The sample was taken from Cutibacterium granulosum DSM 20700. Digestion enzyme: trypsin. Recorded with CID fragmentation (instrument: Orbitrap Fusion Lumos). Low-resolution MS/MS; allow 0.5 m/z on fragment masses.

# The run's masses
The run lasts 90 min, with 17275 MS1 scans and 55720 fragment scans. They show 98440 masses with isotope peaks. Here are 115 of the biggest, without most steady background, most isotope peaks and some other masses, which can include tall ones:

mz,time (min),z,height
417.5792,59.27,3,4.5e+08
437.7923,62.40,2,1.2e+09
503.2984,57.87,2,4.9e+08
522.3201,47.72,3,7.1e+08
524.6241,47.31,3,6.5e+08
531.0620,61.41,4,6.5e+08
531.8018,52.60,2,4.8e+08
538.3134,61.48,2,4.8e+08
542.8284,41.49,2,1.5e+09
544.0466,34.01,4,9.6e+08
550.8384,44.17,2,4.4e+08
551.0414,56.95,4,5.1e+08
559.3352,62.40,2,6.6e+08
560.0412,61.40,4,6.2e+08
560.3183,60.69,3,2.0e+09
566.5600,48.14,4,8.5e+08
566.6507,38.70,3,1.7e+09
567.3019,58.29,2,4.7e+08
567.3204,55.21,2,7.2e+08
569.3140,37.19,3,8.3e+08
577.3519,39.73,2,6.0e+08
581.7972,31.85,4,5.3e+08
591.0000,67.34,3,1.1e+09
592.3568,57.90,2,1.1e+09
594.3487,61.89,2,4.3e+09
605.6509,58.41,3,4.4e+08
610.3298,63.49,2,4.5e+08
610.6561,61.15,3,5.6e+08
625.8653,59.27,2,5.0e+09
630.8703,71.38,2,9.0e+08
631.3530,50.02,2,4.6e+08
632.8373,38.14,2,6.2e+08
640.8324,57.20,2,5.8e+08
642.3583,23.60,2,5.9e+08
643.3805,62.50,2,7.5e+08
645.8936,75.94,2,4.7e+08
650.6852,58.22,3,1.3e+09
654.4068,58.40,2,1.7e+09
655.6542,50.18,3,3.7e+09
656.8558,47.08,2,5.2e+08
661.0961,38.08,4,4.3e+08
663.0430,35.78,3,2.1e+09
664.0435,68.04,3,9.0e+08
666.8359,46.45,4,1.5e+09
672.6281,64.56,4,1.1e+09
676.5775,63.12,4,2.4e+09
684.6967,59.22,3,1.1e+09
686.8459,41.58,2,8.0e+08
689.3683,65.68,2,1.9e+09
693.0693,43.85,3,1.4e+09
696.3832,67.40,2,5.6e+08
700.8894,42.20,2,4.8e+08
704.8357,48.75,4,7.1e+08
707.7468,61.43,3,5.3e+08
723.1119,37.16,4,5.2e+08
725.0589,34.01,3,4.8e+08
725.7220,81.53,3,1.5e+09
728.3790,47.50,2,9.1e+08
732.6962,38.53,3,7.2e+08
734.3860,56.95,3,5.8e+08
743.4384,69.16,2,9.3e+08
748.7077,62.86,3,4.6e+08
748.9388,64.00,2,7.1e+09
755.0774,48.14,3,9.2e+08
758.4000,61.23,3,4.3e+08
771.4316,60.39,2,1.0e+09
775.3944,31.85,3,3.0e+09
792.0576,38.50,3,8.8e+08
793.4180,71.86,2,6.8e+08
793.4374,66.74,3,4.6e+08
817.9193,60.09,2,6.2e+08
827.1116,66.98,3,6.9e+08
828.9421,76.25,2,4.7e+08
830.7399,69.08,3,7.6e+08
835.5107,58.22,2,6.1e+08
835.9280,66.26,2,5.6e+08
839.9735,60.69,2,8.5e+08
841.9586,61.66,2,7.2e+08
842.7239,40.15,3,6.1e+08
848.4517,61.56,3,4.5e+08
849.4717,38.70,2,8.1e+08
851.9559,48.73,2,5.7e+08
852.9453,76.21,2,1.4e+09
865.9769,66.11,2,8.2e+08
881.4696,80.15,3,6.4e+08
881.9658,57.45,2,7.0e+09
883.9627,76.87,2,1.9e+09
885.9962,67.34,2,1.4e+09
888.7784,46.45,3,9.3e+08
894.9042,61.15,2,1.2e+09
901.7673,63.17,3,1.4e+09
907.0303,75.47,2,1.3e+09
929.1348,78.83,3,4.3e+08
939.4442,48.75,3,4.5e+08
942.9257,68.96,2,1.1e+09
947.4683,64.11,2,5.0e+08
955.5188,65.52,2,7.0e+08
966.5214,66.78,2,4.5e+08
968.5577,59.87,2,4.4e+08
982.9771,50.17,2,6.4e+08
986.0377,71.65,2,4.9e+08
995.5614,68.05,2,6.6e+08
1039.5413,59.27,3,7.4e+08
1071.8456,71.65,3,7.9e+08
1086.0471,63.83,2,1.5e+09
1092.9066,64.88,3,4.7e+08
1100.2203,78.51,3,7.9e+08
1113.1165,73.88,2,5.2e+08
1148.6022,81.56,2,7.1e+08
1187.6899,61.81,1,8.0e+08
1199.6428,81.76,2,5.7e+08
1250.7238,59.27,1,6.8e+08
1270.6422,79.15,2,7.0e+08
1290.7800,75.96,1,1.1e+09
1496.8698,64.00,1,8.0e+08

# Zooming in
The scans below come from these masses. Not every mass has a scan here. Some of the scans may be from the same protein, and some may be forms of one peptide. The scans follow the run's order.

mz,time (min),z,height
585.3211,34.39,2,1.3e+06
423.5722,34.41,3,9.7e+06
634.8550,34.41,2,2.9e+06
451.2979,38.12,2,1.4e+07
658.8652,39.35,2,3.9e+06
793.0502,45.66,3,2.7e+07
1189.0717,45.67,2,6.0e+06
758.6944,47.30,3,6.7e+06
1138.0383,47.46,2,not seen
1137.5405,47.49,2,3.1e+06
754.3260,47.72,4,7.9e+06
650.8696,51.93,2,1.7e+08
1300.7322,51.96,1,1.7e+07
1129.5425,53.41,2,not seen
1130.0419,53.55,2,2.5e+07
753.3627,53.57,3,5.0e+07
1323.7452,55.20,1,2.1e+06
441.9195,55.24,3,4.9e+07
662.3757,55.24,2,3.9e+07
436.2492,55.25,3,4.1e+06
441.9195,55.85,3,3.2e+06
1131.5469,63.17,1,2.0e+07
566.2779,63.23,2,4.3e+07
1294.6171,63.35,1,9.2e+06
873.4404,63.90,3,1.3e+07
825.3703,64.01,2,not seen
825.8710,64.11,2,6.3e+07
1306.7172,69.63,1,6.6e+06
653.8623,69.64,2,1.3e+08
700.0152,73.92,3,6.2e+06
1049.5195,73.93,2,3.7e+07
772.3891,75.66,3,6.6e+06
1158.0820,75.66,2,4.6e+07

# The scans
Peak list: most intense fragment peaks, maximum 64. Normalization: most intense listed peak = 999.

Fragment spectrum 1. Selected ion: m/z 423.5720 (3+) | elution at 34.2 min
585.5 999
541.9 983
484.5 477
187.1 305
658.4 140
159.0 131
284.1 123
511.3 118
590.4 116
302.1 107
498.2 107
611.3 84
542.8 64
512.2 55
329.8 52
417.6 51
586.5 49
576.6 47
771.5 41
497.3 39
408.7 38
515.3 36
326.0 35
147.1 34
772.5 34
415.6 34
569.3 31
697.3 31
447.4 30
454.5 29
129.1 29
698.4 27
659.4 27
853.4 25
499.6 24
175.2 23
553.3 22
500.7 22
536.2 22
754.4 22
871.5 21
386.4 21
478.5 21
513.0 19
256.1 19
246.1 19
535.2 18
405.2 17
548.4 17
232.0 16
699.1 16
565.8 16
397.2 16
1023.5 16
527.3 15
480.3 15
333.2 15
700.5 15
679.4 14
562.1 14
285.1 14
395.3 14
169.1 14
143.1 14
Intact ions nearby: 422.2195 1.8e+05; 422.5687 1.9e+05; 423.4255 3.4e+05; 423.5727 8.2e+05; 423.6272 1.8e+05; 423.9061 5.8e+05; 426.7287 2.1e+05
Peak assignments:
147.1 y1+ +K
511.3 y5+
658.4 y6+ +F
329.8 y6++
771.5 y7+ +L
386.4 y7++
484.5 y9++ +PV
541.9 y10++ +D
585.5 y11++ +S
187.1 b2+ +VS
302.1 b3+ +D
498.2 b5+ +PV
611.3 b6+ +L
129.1 y1-H2O+
754.4 y7-NH3+
284.1 b3-H2O+
159.0 y3++ or a2+
659.4 y6+ isotope
Candidate: VSDPVLFGHAVK
Estimated confidence: very strong, 99%

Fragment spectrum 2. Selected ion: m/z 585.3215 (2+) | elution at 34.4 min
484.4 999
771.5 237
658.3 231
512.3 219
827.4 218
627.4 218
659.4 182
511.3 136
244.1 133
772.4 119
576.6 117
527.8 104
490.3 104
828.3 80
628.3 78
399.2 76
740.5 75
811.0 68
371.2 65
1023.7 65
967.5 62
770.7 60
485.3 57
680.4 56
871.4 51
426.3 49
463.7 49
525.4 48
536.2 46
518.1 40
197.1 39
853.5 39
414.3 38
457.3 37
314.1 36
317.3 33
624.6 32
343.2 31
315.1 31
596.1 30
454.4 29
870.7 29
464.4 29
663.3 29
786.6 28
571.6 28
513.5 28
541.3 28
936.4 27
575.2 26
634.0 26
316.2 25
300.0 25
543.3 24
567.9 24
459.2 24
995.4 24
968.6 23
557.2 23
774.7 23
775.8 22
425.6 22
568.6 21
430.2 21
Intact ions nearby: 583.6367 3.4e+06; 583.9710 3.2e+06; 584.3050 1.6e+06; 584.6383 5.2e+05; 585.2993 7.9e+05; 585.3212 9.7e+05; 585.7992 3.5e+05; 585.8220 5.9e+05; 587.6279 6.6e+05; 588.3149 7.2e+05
Compared with scan 1, the neutral mass is about 99.07 Da lighter. The two peak together, so the shorter may have broken off the longer in the ion source. The peaks in common include scan 1's y5+, y6+, y7+ and y9++. Shifted by that mass: that scan's b5+ to 399.2 (b4+ here), b6+ to 512.3 (b5+ here).
Peak assignments:
317.3 y3+ +AVK
454.4 y4+ +H
511.3 y5+ +G
658.3 y6+ +F
771.5 y7+ +L
967.5 y9+ +PV
484.4 y9++
300.0 b3+ +SDP
399.2 b4+ +V
512.3 b5+ +L
1023.7 b10+
371.2 a4+
576.6 prec-H2O++
513.5 b5+ isotope
772.4 y7+ isotope
968.6 y9+ isotope
Candidate: SDPVLFGHAVK
Estimated confidence: very strong, 99%

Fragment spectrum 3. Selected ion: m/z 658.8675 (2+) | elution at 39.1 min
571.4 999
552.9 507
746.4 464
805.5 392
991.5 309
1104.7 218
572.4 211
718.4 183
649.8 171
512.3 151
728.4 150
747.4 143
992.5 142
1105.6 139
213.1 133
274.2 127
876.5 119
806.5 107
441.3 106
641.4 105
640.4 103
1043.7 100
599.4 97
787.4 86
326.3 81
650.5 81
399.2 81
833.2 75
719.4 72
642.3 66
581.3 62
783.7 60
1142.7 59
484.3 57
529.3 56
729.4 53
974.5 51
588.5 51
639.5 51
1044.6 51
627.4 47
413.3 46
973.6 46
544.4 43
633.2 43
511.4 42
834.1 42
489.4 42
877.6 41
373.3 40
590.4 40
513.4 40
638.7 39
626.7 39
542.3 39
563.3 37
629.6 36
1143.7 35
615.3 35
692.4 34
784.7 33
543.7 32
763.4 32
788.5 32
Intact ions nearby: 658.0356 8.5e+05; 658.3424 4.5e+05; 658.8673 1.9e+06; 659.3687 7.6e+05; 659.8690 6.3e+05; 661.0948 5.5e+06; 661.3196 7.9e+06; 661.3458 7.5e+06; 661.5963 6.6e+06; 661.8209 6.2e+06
Peak assignments:
274.2 y2+ +VR
373.3 y3+ +V
571.4 y5+ +PT
718.4 y6+ +M(+15.99)
805.5 y7+ +S
876.5 y8+ +A
991.5 y9+ +D
1104.7 y10+ +I
552.9 y10++
213.1 b2+ +VI
326.3 b3+ +I
441.3 b4+ +D
512.3 b5+ +A
599.4 b6+ +S
746.4 b7+ +M(+15.99)
1043.7 b10+ +PTV
1142.7 b11+ +V
787.4 y7-H2O+
973.6 y9-H2O+
974.5 y9-NH3+
581.3 b6-H2O+
728.4 b7-H2O+
413.3 a4+
484.3 a5+
649.8 prec-H2O++
513.4 b5+ isotope
572.4 y5+ isotope
719.4 y6+ isotope
729.4 b7-H2O+ isotope
747.4 b7+ isotope
806.5 y7+ isotope
877.6 y8+ isotope
992.5 y9+ isotope
1044.6 b10+ isotope
1105.6 y10+ isotope
1143.7 b11+ isotope
Candidate: VIIDASM(+15.99)PTVVR
Estimated confidence: very strong, 99%

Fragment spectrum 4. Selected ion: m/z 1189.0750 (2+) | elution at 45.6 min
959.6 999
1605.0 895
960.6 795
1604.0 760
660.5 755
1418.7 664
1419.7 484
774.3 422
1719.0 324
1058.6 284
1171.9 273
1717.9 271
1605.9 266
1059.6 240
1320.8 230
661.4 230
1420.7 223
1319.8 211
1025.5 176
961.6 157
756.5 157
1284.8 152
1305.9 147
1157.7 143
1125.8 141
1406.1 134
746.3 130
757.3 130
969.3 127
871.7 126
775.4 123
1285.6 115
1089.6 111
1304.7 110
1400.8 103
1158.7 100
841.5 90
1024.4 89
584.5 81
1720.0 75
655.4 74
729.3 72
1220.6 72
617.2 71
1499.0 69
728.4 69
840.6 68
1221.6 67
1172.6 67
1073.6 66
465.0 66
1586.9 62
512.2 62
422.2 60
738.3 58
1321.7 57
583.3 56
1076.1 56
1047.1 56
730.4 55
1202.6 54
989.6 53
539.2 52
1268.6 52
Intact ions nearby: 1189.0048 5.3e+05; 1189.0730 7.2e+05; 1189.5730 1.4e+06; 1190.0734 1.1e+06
Peak assignments:
660.5 y6+
959.6 y9+ +PSD
1058.6 y10+ +V
1157.7 y11+ +V
1304.7 y12+ +F
1604.0 y15+ +PTT
774.3 b7+
1073.6 b10+ +PTT
1220.6 b11+ +F
1319.8 b12+ +V
1418.7 b13+ +V
1717.9 b16+ +PSD
1586.9 y15-NH3+
756.5 b7-H2O+
1202.6 b11-H2O+
1400.8 b13-H2O+
661.4 y6+ isotope
1059.6 y10+ isotope
1158.7 y11+ isotope
1221.6 b11+ isotope
1419.7 b13+ isotope
1605.0 y15+ isotope
1719.0 b16+ isotope
Candidate: AEEYGSHPTTFVVPSDGTVEVR
Estimated confidence: strong, 90%

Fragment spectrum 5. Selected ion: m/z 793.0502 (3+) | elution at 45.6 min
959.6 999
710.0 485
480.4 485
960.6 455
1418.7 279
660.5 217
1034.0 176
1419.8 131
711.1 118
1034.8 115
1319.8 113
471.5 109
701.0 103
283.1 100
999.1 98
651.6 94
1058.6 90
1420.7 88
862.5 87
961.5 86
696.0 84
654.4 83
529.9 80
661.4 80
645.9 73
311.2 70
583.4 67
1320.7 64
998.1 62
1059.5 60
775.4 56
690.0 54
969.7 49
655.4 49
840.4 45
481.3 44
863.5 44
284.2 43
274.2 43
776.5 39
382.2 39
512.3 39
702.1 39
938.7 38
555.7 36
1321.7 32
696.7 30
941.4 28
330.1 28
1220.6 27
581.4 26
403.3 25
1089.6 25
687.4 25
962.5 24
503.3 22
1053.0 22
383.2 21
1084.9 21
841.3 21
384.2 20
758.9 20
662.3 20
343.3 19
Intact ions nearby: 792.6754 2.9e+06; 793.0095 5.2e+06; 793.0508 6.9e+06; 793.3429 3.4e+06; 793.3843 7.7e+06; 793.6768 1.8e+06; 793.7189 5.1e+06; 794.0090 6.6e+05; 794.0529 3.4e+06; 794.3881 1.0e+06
The same neutral mass as scan 4, in a different charge state and at about the same time. Shared peaks include that scan's b11+, b12+, b13+, y9+ and y10+.
Peak assignments:
274.2 y2+ +VR
403.3 y3+ +E
775.4 y7+
862.5 y8+ +S
959.6 y9+ +P
480.4 y9++
1058.6 y10+ +V
529.9 y10++
330.1 b3+ +AEE
1220.6 b11+
1319.8 b12+ +V
1418.7 b13+ +V
710.0 b13++
938.7 b18++
651.6 b12-H2O++
701.0 b13-H2O++
660.5 y6+ or b12++
863.5 y8+ isotope
960.6 y9+ isotope
1059.5 y10+ isotope
1320.7 b12+ isotope
1419.8 b13+ isotope
Candidate: AEEYGSHPTTFVVPSDGTVEVR
Estimated confidence: strong, 90%

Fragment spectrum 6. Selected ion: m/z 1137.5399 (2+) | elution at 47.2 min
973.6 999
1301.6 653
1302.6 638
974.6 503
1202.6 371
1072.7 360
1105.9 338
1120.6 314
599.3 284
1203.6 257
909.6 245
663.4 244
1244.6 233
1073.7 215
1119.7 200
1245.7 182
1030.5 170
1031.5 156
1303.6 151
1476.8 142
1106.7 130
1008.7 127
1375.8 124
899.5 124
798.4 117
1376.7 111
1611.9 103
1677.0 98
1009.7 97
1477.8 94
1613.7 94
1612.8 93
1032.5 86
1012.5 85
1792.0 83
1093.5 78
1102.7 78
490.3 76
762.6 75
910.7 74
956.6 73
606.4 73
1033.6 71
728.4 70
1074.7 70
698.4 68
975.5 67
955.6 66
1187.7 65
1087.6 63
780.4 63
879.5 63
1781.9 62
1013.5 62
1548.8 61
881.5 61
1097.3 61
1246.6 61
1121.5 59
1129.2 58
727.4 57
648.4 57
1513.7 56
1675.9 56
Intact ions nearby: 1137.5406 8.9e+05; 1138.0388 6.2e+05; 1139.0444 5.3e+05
Peak assignments:
606.4 y5+
663.4 y6+ +G
762.6 y7+ +V
973.6 y9+ +PN
1072.7 y10+ +V
1187.7 y11+ +D
1244.6 y12+ +G
1375.8 y13+ +M
1476.8 y14+ +T
1675.9 y16+ +QA
599.3 b6+
727.4 b7+ +Q
798.4 b8+ +A
899.5 b9+ +T
1030.5 b10+ +M
1087.6 b11+ +G
1202.6 b12+ +D
1301.6 b13+ +V
1611.9 b16+ +PNV
1781.9 b18+ +GL
955.6 y9-H2O+
956.6 y9-NH3+
780.4 b8-H2O+
881.5 b9-H2O+
1012.5 b10-H2O+
974.6 y9+ isotope
1073.7 y10+ isotope
1203.6 b12+ isotope
1245.7 y12+ isotope
1302.6 b13+ isotope
1376.7 y13+ isotope
1477.8 y14+ isotope
1612.8 b16+ isotope
Candidate: AHGAFDQATMGDVPNVGLM(+15.99)AQK
Estimated confidence: very strong, 99%

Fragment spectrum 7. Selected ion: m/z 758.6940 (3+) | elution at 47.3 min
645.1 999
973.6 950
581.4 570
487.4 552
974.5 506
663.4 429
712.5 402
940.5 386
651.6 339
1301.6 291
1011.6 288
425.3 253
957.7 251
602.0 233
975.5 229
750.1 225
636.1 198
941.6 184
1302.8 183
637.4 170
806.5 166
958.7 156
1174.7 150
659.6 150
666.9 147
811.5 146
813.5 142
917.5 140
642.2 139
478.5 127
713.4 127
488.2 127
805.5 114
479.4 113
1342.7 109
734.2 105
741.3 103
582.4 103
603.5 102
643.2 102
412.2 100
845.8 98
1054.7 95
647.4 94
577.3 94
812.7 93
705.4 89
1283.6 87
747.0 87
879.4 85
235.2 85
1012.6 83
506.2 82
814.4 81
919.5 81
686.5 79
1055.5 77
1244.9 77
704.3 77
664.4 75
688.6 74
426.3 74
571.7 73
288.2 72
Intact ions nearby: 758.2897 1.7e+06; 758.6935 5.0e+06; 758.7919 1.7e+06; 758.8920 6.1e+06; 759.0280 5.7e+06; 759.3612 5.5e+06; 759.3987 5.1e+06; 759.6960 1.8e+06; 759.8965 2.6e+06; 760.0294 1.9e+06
The same neutral mass as scan 6, in a different charge state and at about the same time. Shared peaks include that scan's b13+, y6+, y9+ and y12+.
Peak assignments:
663.4 y6+
973.6 y9+ +PNV
487.4 y9++
1244.9 y12+ +GDV
688.6 y13++ +M
602.0 b12++
1301.6 b13+ +V
651.6 b13++
806.5 b16++ +PNV
1054.7 y10-H2O+
581.4 b6-H2O+
582.4 b6-H2O+ isotope
664.4 y6+ isotope
974.5 y9+ isotope
1055.5 y10-H2O+ isotope
1302.8 b13+ isotope
Candidate: AHGAFDQATMGDVPNVGLM(+15.99)AQK
Estimated confidence: weak, 60%

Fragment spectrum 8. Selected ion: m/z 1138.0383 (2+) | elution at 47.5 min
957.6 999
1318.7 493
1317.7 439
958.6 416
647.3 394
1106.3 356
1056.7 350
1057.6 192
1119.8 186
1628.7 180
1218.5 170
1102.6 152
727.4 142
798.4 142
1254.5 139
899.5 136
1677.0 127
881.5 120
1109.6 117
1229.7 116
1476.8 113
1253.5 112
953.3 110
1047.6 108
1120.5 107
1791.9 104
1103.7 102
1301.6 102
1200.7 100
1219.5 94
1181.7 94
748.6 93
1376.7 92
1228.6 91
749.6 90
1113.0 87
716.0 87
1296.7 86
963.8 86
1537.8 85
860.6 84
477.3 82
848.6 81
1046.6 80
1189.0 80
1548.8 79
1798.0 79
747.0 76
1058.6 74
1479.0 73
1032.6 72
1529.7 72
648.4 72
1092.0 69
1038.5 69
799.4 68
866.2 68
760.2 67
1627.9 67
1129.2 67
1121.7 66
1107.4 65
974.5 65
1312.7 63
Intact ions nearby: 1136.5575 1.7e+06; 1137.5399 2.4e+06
Peak assignments:
477.3 y4+
647.3 y6+ +GL
860.6 y8+ +NV
957.6 y9+ +P
1056.7 y10+ +V
1228.6 y12+ +GD
1476.8 y14+ +TM(+15.99)
727.4 b7+
798.4 b8+ +A
899.5 b9+ +T
1046.6 b10+ +M(+15.99)
1218.5 b12+ +GD
1317.7 b13+ +V
1627.9 b16+ +PNV
1798.0 b18+ +GL
1529.7 y15-H2O+
881.5 b9-H2O+
648.4 y6+ isotope
799.4 b8+ isotope
958.6 y9+ isotope
1057.6 y10+ isotope
1219.5 b12+ isotope
Candidate: AHGAFDQATM(+15.99)GDVPNVGLMAQK via the M+1 peak
Estimated confidence: weak, 45%
Next best: AHGAFDQATM(+15.99)GDVPN(+0.98)VGLMAQK, weak, 45%
The extra dalton could be deamidation or an isotope peak.

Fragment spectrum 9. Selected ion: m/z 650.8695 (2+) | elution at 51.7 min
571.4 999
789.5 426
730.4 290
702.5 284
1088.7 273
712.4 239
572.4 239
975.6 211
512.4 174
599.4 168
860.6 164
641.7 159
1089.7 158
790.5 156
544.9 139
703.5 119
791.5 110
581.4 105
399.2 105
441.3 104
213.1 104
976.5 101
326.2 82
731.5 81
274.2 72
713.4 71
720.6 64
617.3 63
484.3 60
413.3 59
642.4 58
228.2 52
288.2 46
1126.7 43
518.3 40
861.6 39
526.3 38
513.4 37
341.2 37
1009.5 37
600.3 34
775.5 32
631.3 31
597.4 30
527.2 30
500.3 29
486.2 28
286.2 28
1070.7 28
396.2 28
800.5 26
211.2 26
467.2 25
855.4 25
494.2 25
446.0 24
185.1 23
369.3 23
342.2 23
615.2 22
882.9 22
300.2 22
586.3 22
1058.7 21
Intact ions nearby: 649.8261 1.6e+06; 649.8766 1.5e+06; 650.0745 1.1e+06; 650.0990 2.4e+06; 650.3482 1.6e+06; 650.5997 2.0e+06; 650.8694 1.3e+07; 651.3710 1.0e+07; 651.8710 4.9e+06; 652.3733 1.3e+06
Against scan 3, the neutral mass is about 16.00 Da lighter. Shared peaks include scan 3's b2+, b3+, b4+, b5+, b6+, y2+ and y5+. Moved by the same mass: scan 3's b7+ to 730.4, b11+ to 1126.7, y6+ to 702.5, y7+ to 789.5, y8+ to 860.6.
Peak assignments:
274.2 y2+ +VR
571.4 y5+ +PTV
702.5 y6+ +M
789.5 y7+ +S
860.6 y8+ +A
975.6 y9+ +D
1088.7 y10+ +I
544.9 y10++
213.1 b2+ +VI
326.2 b3+ +I
441.3 b4+ +D
512.4 b5+ +A
599.4 b6+ +S
730.4 b7+ +M
1126.7 b11+
1070.7 y10-H2O+
581.4 b6-H2O+
712.4 b7-H2O+
1009.5 b10-H2O+
185.1 a2+
413.3 a4+
484.3 a5+
513.4 b5+ isotope
572.4 y5+ isotope
600.3 b6+ isotope
703.5 y6+ isotope
713.4 b7-H2O+ isotope
731.5 b7+ isotope
790.5 y7+ isotope
861.6 y8+ isotope
976.5 y9+ isotope
1089.7 y10+ isotope
Candidate: VIIDASMPTVVR
Estimated confidence: very strong, 99%

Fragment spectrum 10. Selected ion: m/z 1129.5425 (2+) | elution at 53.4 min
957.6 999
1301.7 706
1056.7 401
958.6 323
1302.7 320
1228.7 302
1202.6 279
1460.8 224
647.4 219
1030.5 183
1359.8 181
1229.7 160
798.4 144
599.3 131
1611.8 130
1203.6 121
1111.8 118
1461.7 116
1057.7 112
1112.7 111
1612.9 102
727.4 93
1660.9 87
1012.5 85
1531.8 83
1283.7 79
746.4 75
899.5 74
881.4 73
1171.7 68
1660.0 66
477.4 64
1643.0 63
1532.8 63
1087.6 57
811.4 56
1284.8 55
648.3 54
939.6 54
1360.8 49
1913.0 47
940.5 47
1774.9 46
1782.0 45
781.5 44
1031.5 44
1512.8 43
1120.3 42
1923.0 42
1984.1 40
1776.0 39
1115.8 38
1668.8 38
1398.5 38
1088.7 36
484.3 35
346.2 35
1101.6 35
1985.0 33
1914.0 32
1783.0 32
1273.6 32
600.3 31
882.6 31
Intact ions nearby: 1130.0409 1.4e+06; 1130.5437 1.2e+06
Relative to scan 6, this peptide measures about 15.99 Da lighter. Shared peaks include that scan's b8+, b9+, b10+, b11+, b12+, b13+, b16+ and b18+. Shifted by that mass: scan 6's y6+ to 647.4, y7+ to 746.4, y9+ to 957.6, y10+ to 1056.7, y11+ to 1171.7.
Peak assignments:
346.2 y3+ +AQK
477.4 y4+ +M
647.4 y6+ +GL
746.4 y7+ +V
957.6 y9+ +PN
1056.7 y10+ +V
1171.7 y11+ +D
1228.7 y12+ +G
1359.8 y13+ +M
1460.8 y14+ +T
1531.8 y15+ +A
1660.0 y16+ +Q
1774.9 y17+ +D
484.3 b5+
599.3 b6+ +D
727.4 b7+ +Q
798.4 b8+ +A
899.5 b9+ +T
1030.5 b10+ +M
1087.6 b11+ +G
1202.6 b12+ +D
1301.7 b13+ +V
1512.8 b15+ +PN
1611.8 b16+ +V
1668.8 b17+ +G
1782.0 b18+ +L
1913.0 b19+ +M
1984.1 b20+ +A
939.6 y9-H2O+
1643.0 y16-NH3+
781.5 b8-NH3+
881.4 b9-H2O+
1012.5 b10-H2O+
1283.7 b13-H2O+
1273.6 a13+
600.3 b6+ isotope
648.3 y6+ isotope
958.6 y9+ isotope
1031.5 b10+ isotope
1057.7 y10+ isotope
1088.7 b11+ isotope
1203.6 b12+ isotope
1229.7 y12+ isotope
1284.8 b13-H2O+ isotope
1302.7 b13+ isotope
1360.8 y13+ isotope
1461.7 y14+ isotope
1532.8 y15+ isotope
1612.9 b16+ isotope
1776.0 y17+ isotope
1783.0 b18+ isotope
1914.0 b19+ isotope
1985.0 b20+ isotope
Candidate: AHGAFDQATMGDVPNVGLMAQK
Estimated confidence: very strong, 99%

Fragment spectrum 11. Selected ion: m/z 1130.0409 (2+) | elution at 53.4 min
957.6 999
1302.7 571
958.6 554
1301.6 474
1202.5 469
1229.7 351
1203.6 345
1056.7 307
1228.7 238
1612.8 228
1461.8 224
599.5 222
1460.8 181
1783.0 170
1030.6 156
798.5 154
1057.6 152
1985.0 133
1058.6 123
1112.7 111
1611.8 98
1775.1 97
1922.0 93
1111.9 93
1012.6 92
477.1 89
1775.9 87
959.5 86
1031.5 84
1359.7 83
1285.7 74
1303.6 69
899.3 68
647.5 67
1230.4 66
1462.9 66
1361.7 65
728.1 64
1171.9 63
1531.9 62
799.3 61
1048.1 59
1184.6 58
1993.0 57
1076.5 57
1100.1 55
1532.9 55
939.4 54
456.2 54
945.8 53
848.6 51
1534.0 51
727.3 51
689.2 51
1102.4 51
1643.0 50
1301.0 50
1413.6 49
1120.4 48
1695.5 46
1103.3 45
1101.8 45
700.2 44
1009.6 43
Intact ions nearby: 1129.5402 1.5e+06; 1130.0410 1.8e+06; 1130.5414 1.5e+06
Peak assignments:
647.5 y6+
957.6 y9+ +PNV
1056.7 y10+ +V
1228.7 y12+ +GD
1359.7 y13+ +M
1460.8 y14+ +T
1531.9 y15+ +A
1775.1 y17+ +DQ
1922.0 y18+ +F
1993.0 y19+ +A
599.5 b6+
727.3 b7+ +Q
798.5 b8+ +A
1030.6 b10+ +TM
1202.5 b12+ +GD
1301.6 b13+ +V
1611.8 b16+ +PNV
1643.0 y16-NH3+
1012.6 b10-H2O+
1184.6 b12-H2O+
799.3 b8+ isotope
958.6 y9+ isotope
1031.5 b10+ isotope
1057.6 y10+ isotope
1203.6 b12+ isotope
1532.9 y15+ isotope
1775.9 y17+ isotope
Candidate: AHGAFDQATMGDVPNVGLMAQK via the M+1 peak
Estimated confidence: very strong, 99%

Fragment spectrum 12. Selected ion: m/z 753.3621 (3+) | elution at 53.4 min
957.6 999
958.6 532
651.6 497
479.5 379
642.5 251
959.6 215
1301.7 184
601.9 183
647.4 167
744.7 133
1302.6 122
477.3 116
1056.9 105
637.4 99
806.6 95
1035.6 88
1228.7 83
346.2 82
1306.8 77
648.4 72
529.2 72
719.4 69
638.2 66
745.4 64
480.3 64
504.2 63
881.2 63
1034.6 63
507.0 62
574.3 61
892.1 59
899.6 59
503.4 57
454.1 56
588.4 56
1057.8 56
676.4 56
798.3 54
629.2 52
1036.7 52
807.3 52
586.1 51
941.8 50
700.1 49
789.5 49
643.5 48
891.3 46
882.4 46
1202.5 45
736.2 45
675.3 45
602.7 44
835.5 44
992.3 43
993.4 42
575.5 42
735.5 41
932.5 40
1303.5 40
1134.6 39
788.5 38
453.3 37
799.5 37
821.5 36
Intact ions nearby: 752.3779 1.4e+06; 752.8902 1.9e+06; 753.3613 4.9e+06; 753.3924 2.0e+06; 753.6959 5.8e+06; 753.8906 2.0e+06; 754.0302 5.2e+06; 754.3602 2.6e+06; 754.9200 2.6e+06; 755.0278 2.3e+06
Same neutral mass as scan 10, in a different charge state and at about the same time. Shared peaks include that scan's b9+, b12+, b13+, y3+, y4+, y6+, y9+ and y12+.
Peak assignments:
346.2 y3+ +AQK
477.3 y4+ +M
647.4 y6+ +GL
957.6 y9+ +PNV
479.5 y9++
1228.7 y12+ +GDV
798.3 b8+
899.6 b9+ +T
1202.5 b12+ +MGD
601.9 b12++
1301.7 b13+ +V
651.6 b13++
806.6 b16++ +PNV
1056.9 b21++
642.5 b13-H2O++
648.4 y6+ isotope
958.6 y9+ isotope
1302.6 b13+ isotope
Candidate: AHGAFDQATMGDVPNVGLMAQK
Estimated confidence: very strong, 99%

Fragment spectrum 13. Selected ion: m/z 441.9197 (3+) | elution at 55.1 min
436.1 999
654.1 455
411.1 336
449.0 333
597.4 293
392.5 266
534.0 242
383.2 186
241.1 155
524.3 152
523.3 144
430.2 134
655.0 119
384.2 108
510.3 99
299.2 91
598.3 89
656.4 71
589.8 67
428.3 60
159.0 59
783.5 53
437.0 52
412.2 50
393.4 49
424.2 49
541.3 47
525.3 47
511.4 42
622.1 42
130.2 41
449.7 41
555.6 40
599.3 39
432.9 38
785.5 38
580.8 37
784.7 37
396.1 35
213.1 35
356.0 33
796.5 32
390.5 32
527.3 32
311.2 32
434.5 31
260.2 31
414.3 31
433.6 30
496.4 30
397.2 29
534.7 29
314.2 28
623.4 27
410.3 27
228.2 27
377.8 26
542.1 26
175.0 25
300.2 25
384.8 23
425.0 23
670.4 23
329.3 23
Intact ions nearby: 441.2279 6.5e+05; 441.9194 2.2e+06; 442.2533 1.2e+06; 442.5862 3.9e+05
Peak assignments:
260.2 y2+ +LK
510.3 y4+ +LH
597.4 y5+ +S
299.2 y5++
783.5 y6+ +W
392.5 y6++
449.0 y7++ +L
534.0 y9++ +GL
428.3 b4+
541.3 b5+ +L
383.2 y6-H2O++
241.1 b2-NH3+
410.3 b4-H2O+
411.1 b4-NH3+
523.3 b5-H2O+
436.1 prec-H2O+++
412.2 b4-NH3+ isotope
511.4 y4+ isotope
Candidate: QEGLLWSLHLK
Estimated confidence: very strong, 99%

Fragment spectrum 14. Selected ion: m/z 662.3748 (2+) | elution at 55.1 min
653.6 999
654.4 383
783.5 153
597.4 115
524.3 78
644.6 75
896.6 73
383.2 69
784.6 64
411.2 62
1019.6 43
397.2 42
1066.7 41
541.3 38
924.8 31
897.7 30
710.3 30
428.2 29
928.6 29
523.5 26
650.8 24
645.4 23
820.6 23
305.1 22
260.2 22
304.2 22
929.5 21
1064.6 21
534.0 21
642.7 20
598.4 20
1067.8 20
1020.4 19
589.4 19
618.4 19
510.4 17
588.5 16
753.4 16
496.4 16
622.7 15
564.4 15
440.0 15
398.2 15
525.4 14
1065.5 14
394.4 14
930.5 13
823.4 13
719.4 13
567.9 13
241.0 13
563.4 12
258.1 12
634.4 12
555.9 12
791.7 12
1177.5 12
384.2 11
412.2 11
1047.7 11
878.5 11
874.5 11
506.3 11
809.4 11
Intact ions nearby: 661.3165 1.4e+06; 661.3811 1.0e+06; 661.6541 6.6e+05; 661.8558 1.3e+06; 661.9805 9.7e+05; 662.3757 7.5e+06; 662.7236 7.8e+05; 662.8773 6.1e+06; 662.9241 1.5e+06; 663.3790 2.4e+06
The same neutral mass as scan 13, at another charge and at about the same time. Shared peaks include scan 13's b4+, b5+, y2+, y5+, y6+ and y9++.
Peak assignments:
260.2 y2+ +LK
397.2 y3+ +H
597.4 y5+ +SL
783.5 y6+ +W
896.6 y7+ +L
1066.7 y9+ +GL
534.0 y9++
428.2 b4+
541.3 b5+ +L
1064.6 b9+
383.2 y6-H2O++
411.2 b4-NH3+
523.5 b5-H2O+
524.3 b5-NH3+
710.3 b6-NH3+
653.6 prec-H2O++
398.2 y3+ isotope
412.2 b4-NH3+ isotope
525.4 b5-NH3+ isotope
784.6 y6+ isotope
897.7 y7+ isotope
1065.5 b9+ isotope
1067.8 y9+ isotope
Candidate: QEGLLWSLHLK
Estimated confidence: very strong, 99%

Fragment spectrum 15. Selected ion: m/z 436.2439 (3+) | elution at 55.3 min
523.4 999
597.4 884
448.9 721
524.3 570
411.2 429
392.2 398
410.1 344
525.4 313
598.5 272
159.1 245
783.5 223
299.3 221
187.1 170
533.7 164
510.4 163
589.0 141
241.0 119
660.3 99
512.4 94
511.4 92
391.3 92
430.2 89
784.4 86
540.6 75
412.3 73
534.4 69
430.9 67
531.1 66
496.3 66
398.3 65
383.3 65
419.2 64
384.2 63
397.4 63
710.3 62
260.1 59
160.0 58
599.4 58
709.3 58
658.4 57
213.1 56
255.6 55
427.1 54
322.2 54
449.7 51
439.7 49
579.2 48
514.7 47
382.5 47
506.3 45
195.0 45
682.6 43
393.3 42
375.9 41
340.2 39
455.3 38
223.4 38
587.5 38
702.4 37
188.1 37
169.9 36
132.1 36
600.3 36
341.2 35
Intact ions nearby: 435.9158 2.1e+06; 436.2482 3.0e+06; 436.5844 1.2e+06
Relative to scan 14, the neutral mass is about 17.03 Da lighter. Shared peaks include that scan's y2+, y5+, y6+ and y9++. Shifted by that mass: that scan's b4+ to 411.2.
Peak assignments:
260.1 y2+ +LK
510.4 y4+ +LH
597.4 y5+ +S
299.3 y5++
783.5 y6+ +W
392.2 y6++
448.9 y7++ +L
533.7 y9++ +GL
241.0 b2+ +(-17.03)-QE
411.2 b4+ +GL
710.3 b6+ +LW
213.1 a2+
430.2 prec-H2O+++
159.1 Imm-W
412.3 b4+ isotope
784.4 y6+ isotope
Candidate: (-17.03)-QEGLLWSLHLK
Estimated confidence: very strong, 99%

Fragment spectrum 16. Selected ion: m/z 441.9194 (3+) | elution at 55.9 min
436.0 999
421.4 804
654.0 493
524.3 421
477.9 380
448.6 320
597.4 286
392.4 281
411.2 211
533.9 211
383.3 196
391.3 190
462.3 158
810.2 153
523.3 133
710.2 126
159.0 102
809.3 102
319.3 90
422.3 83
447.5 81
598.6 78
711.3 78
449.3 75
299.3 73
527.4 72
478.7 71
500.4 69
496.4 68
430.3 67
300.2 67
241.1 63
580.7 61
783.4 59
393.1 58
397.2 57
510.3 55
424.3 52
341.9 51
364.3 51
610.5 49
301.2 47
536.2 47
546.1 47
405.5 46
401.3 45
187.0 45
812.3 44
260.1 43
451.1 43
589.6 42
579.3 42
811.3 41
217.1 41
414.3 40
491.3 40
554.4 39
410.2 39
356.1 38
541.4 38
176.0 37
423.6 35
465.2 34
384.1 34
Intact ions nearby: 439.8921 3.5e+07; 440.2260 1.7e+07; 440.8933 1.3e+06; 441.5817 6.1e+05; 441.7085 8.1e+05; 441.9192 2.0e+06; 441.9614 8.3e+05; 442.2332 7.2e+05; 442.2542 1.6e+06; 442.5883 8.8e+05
Same precursor as scan 13. The peaks in common include that scan's b5+, y2+, y4+, y5+, y6+, y6++, y7++ and y9++.
Peak assignments:
260.1 y2+ +LK
397.2 y3+ +H
510.3 y4+ +L
597.4 y5+ +S
783.4 y6+ +W
392.4 y6++
448.6 y7++ +L
533.9 y9++ +GL
541.4 b5+
383.3 y6-H2O++
241.1 b2-NH3+
411.2 b4-NH3+
523.3 b5-H2O+
436.0 prec-H2O+++
159.0 Imm-W
Candidate: QEGLLWSLHLK
Estimated confidence: very strong, 99%

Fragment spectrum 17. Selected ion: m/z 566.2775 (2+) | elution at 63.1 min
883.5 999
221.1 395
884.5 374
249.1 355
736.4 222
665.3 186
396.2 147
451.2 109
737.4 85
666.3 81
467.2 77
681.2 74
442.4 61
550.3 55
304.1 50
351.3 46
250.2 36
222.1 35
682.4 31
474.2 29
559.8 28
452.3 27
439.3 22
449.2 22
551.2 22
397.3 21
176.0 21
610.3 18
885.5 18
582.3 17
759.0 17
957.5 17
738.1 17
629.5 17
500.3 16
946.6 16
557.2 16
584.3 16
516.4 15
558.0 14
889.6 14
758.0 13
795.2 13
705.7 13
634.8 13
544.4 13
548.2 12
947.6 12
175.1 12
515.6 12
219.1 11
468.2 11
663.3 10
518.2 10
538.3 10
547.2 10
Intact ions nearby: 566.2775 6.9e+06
Peak assignments:
304.1 y2+ +ER
451.2 y3+ +F
550.3 y4+ +V
665.3 y5+ +D
736.4 y6+ +A
883.5 y7+ +F
442.4 y7++
249.1 b2+ +TF
396.2 b3+ +F
467.2 b4+ +A
681.2 b6+ +DV
449.2 b4-H2O+
221.1 a2+
439.3 a4+
397.3 b3+ isotope
452.3 y3+ isotope
468.2 b4+ isotope
551.2 y4+ isotope
666.3 y5+ isotope
682.4 b6+ isotope
737.4 y6+ isotope
884.5 y7+ isotope
Candidate: TFFADVFER
Estimated confidence: very strong, 99%

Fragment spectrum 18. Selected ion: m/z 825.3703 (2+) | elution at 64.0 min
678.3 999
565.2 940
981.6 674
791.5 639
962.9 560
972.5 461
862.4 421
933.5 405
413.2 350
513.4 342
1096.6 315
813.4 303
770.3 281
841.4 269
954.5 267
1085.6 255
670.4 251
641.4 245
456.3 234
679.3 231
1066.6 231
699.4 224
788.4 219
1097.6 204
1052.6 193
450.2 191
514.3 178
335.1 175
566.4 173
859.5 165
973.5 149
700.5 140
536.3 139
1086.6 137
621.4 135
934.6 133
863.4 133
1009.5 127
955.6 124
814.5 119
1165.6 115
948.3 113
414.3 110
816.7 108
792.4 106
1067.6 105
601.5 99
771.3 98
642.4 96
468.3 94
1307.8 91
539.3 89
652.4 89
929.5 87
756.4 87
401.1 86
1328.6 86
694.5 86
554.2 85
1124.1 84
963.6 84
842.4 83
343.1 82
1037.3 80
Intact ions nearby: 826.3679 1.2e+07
Peak assignments:
335.1 y2+ +C(+57.02)R
450.2 y3+ +D
565.2 y4+ +D
678.3 y5+ +L
791.5 y6+ +I
862.4 y7+ +A
933.5 y8+ +A
1096.6 y9+ +Y
1328.6 y11+ +TM
554.2 b5+
788.4 b7+ +YA
859.5 b8+ +A
972.5 b9+ +I
1085.6 b10+ +L
536.3 b5-H2O+
699.4 b6-H2O+
770.3 b7-H2O+
841.4 b8-H2O+
954.5 b9-H2O+
816.7 prec-H2O++
566.4 y4+ isotope
679.3 y5+ isotope
771.3 b7-H2O+ isotope
792.4 y6+ isotope
842.4 b8-H2O+ isotope
863.4 y7+ isotope
934.6 y8+ isotope
955.6 b9-H2O+ isotope
973.5 b9+ isotope
1086.6 b10+ isotope
1097.6 y9+ isotope
Candidate: SYATMYAAILDDC(+57.02)R
Estimated confidence: very strong, 99%

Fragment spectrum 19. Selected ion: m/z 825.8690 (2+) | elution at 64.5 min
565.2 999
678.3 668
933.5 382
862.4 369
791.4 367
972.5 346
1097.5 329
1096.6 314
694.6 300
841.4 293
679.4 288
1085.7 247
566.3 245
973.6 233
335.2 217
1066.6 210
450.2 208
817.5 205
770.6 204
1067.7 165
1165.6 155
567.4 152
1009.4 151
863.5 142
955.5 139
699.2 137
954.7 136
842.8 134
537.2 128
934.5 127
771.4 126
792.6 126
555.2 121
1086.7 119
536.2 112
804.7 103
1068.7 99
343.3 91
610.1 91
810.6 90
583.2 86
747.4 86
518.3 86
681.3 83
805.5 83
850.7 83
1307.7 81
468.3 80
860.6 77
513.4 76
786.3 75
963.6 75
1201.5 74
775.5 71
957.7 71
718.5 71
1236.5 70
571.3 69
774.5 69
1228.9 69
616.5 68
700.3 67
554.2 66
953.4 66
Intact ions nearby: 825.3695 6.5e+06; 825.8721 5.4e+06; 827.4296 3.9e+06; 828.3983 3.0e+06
Peak assignments:
335.2 y2+ +C(+57.02)R
450.2 y3+ +D
565.2 y4+ +D
678.3 y5+ +L
791.4 y6+ +I
862.4 y7+ +A
933.5 y8+ +A
1096.6 y9+ +Y
554.2 b5+
972.5 b9+
536.2 b5-H2O+
699.2 b6-H2O+
841.4 b8-H2O+
566.3 y4+ isotope
679.4 y5+ isotope
700.3 b6-H2O+ isotope
863.5 y7+ isotope
934.5 y8+ isotope
973.6 b9+ isotope
Candidate: SYATMYAAILDDC(+57.02)R via the M+1 peak
Estimated confidence: very strong, 99%

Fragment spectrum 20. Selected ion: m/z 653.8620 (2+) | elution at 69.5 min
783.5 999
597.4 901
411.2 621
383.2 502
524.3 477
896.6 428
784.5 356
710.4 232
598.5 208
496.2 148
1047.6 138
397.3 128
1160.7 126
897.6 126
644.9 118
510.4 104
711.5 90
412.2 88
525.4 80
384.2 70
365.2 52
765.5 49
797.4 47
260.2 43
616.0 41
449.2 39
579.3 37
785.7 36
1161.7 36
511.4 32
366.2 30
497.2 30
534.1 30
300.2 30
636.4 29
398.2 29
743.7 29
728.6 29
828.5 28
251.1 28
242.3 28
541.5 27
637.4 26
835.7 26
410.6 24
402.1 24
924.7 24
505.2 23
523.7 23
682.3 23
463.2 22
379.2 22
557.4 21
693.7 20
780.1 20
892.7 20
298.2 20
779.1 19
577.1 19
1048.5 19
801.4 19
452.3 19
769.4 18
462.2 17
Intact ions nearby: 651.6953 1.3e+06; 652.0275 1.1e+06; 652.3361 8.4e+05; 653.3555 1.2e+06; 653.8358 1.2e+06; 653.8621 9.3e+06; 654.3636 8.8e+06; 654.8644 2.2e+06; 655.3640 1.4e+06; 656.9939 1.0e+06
The same neutral mass as scan 15, at another charge, but 14 min later. Shared peaks include scan 15's b4+, b6+, y2+, y4+, y5+ and y6+.
Peak assignments:
260.2 y2+ +LK
397.3 y3+ +H
510.4 y4+ +L
597.4 y5+ +S
783.5 y6+ +W
896.6 y7+ +L
298.2 b3+ +(-17.03)-QEG
411.2 b4+ +L
524.3 b5+ +L
710.4 b6+ +W
797.4 b7+ +S
1047.6 b9+ +LH
1160.7 b10+ +L
242.3 y2-H2O+
379.2 y3-H2O+
579.3 y5-H2O+
765.5 y6-H2O+
383.2 a4+ or y6-H2O++
496.2 y8-H2O++ or a5+
644.9 prec-H2O++
398.2 y3+ isotope
412.2 b4+ isotope
511.4 y4+ isotope
525.4 b5+ isotope
598.5 y5+ isotope
711.5 b6+ isotope
784.5 y6+ isotope
897.6 y7+ isotope
1048.5 b9+ isotope
1161.7 b10+ isotope
Candidate: (-17.03)-QEGLLWSLHLK
Estimated confidence: very strong, 99%

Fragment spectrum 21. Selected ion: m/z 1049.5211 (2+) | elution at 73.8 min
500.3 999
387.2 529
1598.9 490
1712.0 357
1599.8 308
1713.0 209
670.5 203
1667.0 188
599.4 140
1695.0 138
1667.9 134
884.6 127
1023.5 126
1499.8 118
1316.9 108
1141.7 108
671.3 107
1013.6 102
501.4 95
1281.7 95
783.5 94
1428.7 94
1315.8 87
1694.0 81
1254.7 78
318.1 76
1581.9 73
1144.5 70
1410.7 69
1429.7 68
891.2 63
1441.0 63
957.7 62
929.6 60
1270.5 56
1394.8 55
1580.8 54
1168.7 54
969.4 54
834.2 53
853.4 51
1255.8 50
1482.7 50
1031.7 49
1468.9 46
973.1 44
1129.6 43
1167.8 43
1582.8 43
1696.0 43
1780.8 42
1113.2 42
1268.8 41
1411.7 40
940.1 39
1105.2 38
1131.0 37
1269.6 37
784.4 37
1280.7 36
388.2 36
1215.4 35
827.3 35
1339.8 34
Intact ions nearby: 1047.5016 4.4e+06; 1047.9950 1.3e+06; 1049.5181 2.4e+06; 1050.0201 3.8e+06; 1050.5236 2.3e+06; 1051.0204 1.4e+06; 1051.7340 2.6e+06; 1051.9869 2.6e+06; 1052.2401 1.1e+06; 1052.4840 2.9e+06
Peak assignments:
387.2 y3+ +PDR
500.3 y4+ +I
599.4 y5+ +V
670.5 y6+ +A
783.5 y7+ +L
884.6 y8+ +T
1013.6 y9+ +E
1141.7 y10+ +Q
1254.7 y11+ +L
1441.0 y13+ +GE
1667.0 y15+ +PE
834.2 y15++
891.2 y16++ +N
318.1 b2+ +MW
1315.8 b11+
1428.7 b12+ +L
1499.8 b13+ +A
1598.9 b14+ +V
1712.0 b15+ +I
827.3 b7-NH3+
1410.7 b12-H2O+
1482.7 b13-NH3+
1580.8 b14-H2O+
1581.9 b14-NH3+
1694.0 b15-H2O+
1695.0 b15-NH3+
388.2 y3+ isotope
501.4 y4+ isotope
671.3 y6+ isotope
784.4 y7+ isotope
1255.8 y11+ isotope
1429.7 b12+ isotope
1582.8 b14-NH3+ isotope
1599.8 b14+ isotope
1667.9 y15+ isotope
1696.0 b15-NH3+ isotope
1713.0 b15+ isotope
Candidate: MWNPEGELQETLAVIPDR
Estimated confidence: very strong, 99%

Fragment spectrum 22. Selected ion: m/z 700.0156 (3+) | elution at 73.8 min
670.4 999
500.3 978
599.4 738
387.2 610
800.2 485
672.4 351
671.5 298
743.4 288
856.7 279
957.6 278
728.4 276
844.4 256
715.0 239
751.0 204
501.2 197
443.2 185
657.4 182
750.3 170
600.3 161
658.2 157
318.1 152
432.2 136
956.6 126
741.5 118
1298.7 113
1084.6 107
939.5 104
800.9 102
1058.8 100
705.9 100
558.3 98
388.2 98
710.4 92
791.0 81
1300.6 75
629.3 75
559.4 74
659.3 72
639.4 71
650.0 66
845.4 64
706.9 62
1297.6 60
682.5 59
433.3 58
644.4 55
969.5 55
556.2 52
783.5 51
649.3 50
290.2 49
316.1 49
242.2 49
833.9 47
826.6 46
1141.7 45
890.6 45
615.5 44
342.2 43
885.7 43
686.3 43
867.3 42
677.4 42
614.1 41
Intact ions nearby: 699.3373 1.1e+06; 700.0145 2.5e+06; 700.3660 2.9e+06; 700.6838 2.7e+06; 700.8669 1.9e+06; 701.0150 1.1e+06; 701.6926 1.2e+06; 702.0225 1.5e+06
Same neutral mass as scan 21, at another charge and at about the same time. Shared peaks include that scan's b2+, y3+, y4+, y5+, y6+, y7+, y10+ and y15++.
Peak assignments:
387.2 y3+ +PDR
500.3 y4+ +I
599.4 y5+ +V
670.4 y6+ +A
783.5 y7+ +L
1141.7 y10+ +QET
833.9 y15++
318.1 b2+ +MW
432.2 b3+ +N
844.4 b7+
957.6 b8+ +L
715.0 b12++
750.3 b13++ +A
800.2 b14++ +V
856.7 b15++ +I
939.5 b8-H2O+
1297.6 b11-H2O+
649.3 b11-H2O++
705.9 b12-H2O++
741.5 b13-H2O++
791.0 b14-H2O++
388.2 y3+ isotope
501.2 y4+ isotope
600.3 y5+ isotope
671.5 y6+ isotope
845.4 b7+ isotope
Candidate: MWNPEGELQETLAVIPDR
Estimated confidence: very strong, 99%

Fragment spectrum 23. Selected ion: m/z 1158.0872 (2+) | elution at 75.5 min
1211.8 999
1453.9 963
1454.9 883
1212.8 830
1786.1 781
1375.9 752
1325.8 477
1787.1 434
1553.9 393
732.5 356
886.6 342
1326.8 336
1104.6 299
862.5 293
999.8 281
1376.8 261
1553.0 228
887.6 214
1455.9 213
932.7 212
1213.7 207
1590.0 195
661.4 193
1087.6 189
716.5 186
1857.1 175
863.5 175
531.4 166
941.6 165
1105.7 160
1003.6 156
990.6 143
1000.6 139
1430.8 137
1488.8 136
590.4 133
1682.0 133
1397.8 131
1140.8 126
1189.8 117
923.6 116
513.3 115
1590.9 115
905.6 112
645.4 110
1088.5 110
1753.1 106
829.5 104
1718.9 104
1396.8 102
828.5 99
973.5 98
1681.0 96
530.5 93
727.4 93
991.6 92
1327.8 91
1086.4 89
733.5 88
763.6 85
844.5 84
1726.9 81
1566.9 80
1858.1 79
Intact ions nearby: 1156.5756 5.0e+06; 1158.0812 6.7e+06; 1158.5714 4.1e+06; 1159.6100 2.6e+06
Peak assignments:
530.5 y4+
645.4 y5+ +D
716.5 y6+ +A
829.5 y7+ +L
886.6 y8+ +G
999.8 y9+ +L
1211.8 y11+ +PD
1325.8 y12+ +N
1396.8 y13+ +A
1453.9 y14+ +G
727.4 y14++
1553.0 y15+ +V
1681.0 y16+ +Q
763.6 b7+
862.5 b8+ +V
990.6 b10+ +GA
1104.6 b11+ +N
1786.1 b18+
844.5 b8-H2O+
973.5 b10-NH3+
1087.6 b11-NH3+
863.5 b8+ isotope
887.6 y8+ isotope
991.6 b10+ isotope
1000.6 y9+ isotope
1088.5 b11-NH3+ isotope
1105.7 b11+ isotope
1212.8 y11+ isotope
1326.8 y12+ isotope
1454.9 y14+ isotope
1787.1 b18+ isotope
Candidate: YGDDLAQVGANPDLGLADLLER
Estimated confidence: very strong, 99%

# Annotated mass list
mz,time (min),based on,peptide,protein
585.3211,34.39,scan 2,SDPVLFGHAVK,Isocitrate dehydrogenase [NADP] (U1EUH2)
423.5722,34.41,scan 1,VSDPVLFGHAVK,Isocitrate dehydrogenase [NADP] (U1EUH2)
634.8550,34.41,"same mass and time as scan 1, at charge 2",VSDPVLFGHAVK,Isocitrate dehydrogenase [NADP] (U1EUH2)
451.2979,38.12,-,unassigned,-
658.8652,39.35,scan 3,VIIDASM(+15.99)PTVVR,Isocitrate dehydrogenase [NADP] (U1EUH2)
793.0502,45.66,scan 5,AEEYGSHPTTFVVPSDGTVEVR,Isocitrate dehydrogenase [NADP] (U1EUH2)
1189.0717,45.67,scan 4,AEEYGSHPTTFVVPSDGTVEVR,Isocitrate dehydrogenase [NADP] (U1EUH2)
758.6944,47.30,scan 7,AHGAFDQATMGDVPNVGLM(+15.99)AQK (uncertain),"Isocitrate dehydrogenase [NADP] (U1EUH2), if the peptide is right"
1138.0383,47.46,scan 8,AHGAFDQATM(+15.99)GDVPNVGLMAQK via the M+1 peak (uncertain),Isocitrate dehydrogenase [NADP] (U1EUH2)
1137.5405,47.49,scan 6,AHGAFDQATMGDVPNVGLM(+15.99)AQK,Isocitrate dehydrogenase [NADP] (U1EUH2)
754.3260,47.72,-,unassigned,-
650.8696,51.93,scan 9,VIIDASMPTVVR,Isocitrate dehydrogenase [NADP] (U1EUH2)
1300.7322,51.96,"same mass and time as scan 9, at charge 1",VIIDASMPTVVR,Isocitrate dehydrogenase [NADP] (U1EUH2)
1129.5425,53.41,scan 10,AHGAFDQATMGDVPNVGLMAQK,Isocitrate dehydrogenase [NADP] (U1EUH2)
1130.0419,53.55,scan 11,AHGAFDQATMGDVPNVGLMAQK via the M+1 peak,Isocitrate dehydrogenase [NADP] (U1EUH2)
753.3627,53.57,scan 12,AHGAFDQATMGDVPNVGLMAQK,Isocitrate dehydrogenase [NADP] (U1EUH2)
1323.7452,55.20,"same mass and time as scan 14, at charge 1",QEGLLWSLHLK,Isocitrate dehydrogenase [NADP] (U1EUH2)
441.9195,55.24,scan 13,QEGLLWSLHLK,Isocitrate dehydrogenase [NADP] (U1EUH2)
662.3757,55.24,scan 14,QEGLLWSLHLK,Isocitrate dehydrogenase [NADP] (U1EUH2)
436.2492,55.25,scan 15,(-17.03)-QEGLLWSLHLK,Isocitrate dehydrogenase [NADP] (U1EUH2)
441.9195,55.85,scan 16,QEGLLWSLHLK,Isocitrate dehydrogenase [NADP] (U1EUH2)
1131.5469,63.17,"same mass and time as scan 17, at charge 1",TFFADVFER,Isocitrate dehydrogenase [NADP] (U1EUH2)
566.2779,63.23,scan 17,TFFADVFER,Isocitrate dehydrogenase [NADP] (U1EUH2)
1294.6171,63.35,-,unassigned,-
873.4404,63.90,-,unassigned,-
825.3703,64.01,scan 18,SYATMYAAILDDC(+57.02)R,Isocitrate dehydrogenase [NADP] (U1EUH2)
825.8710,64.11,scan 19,SYATMYAAILDDC(+57.02)R via the M+1 peak,Isocitrate dehydrogenase [NADP] (U1EUH2)
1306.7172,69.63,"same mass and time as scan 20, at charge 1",(-17.03)-QEGLLWSLHLK,Isocitrate dehydrogenase [NADP] (U1EUH2)
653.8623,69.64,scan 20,(-17.03)-QEGLLWSLHLK,Isocitrate dehydrogenase [NADP] (U1EUH2)
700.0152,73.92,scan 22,MWNPEGELQETLAVIPDR,Isocitrate dehydrogenase [NADP] (U1EUH2)
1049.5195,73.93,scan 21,MWNPEGELQETLAVIPDR,Isocitrate dehydrogenase [NADP] (U1EUH2)
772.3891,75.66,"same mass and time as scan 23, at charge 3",YGDDLAQVGANPDLGLADLLER,Isocitrate dehydrogenase [NADP] (U1EUH2)
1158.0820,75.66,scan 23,YGDDLAQVGANPDLGLADLLER,Isocitrate dehydrogenase [NADP] (U1EUH2)

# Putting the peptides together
- Scans 1, 2, 3, 4, 5, 6, 8, 9, 10, 11, 12, 13, 14, 15, 16, 17, 18, 19, 20, 21, 22 and 23: 10 peptides of Isocitrate dehydrogenase [NADP] (H641_08677, U1EUH2). These scans cover residues 242-252, 258-300, 344-355 and 360-435 of its 736 residues. Scan 7 may belong here too.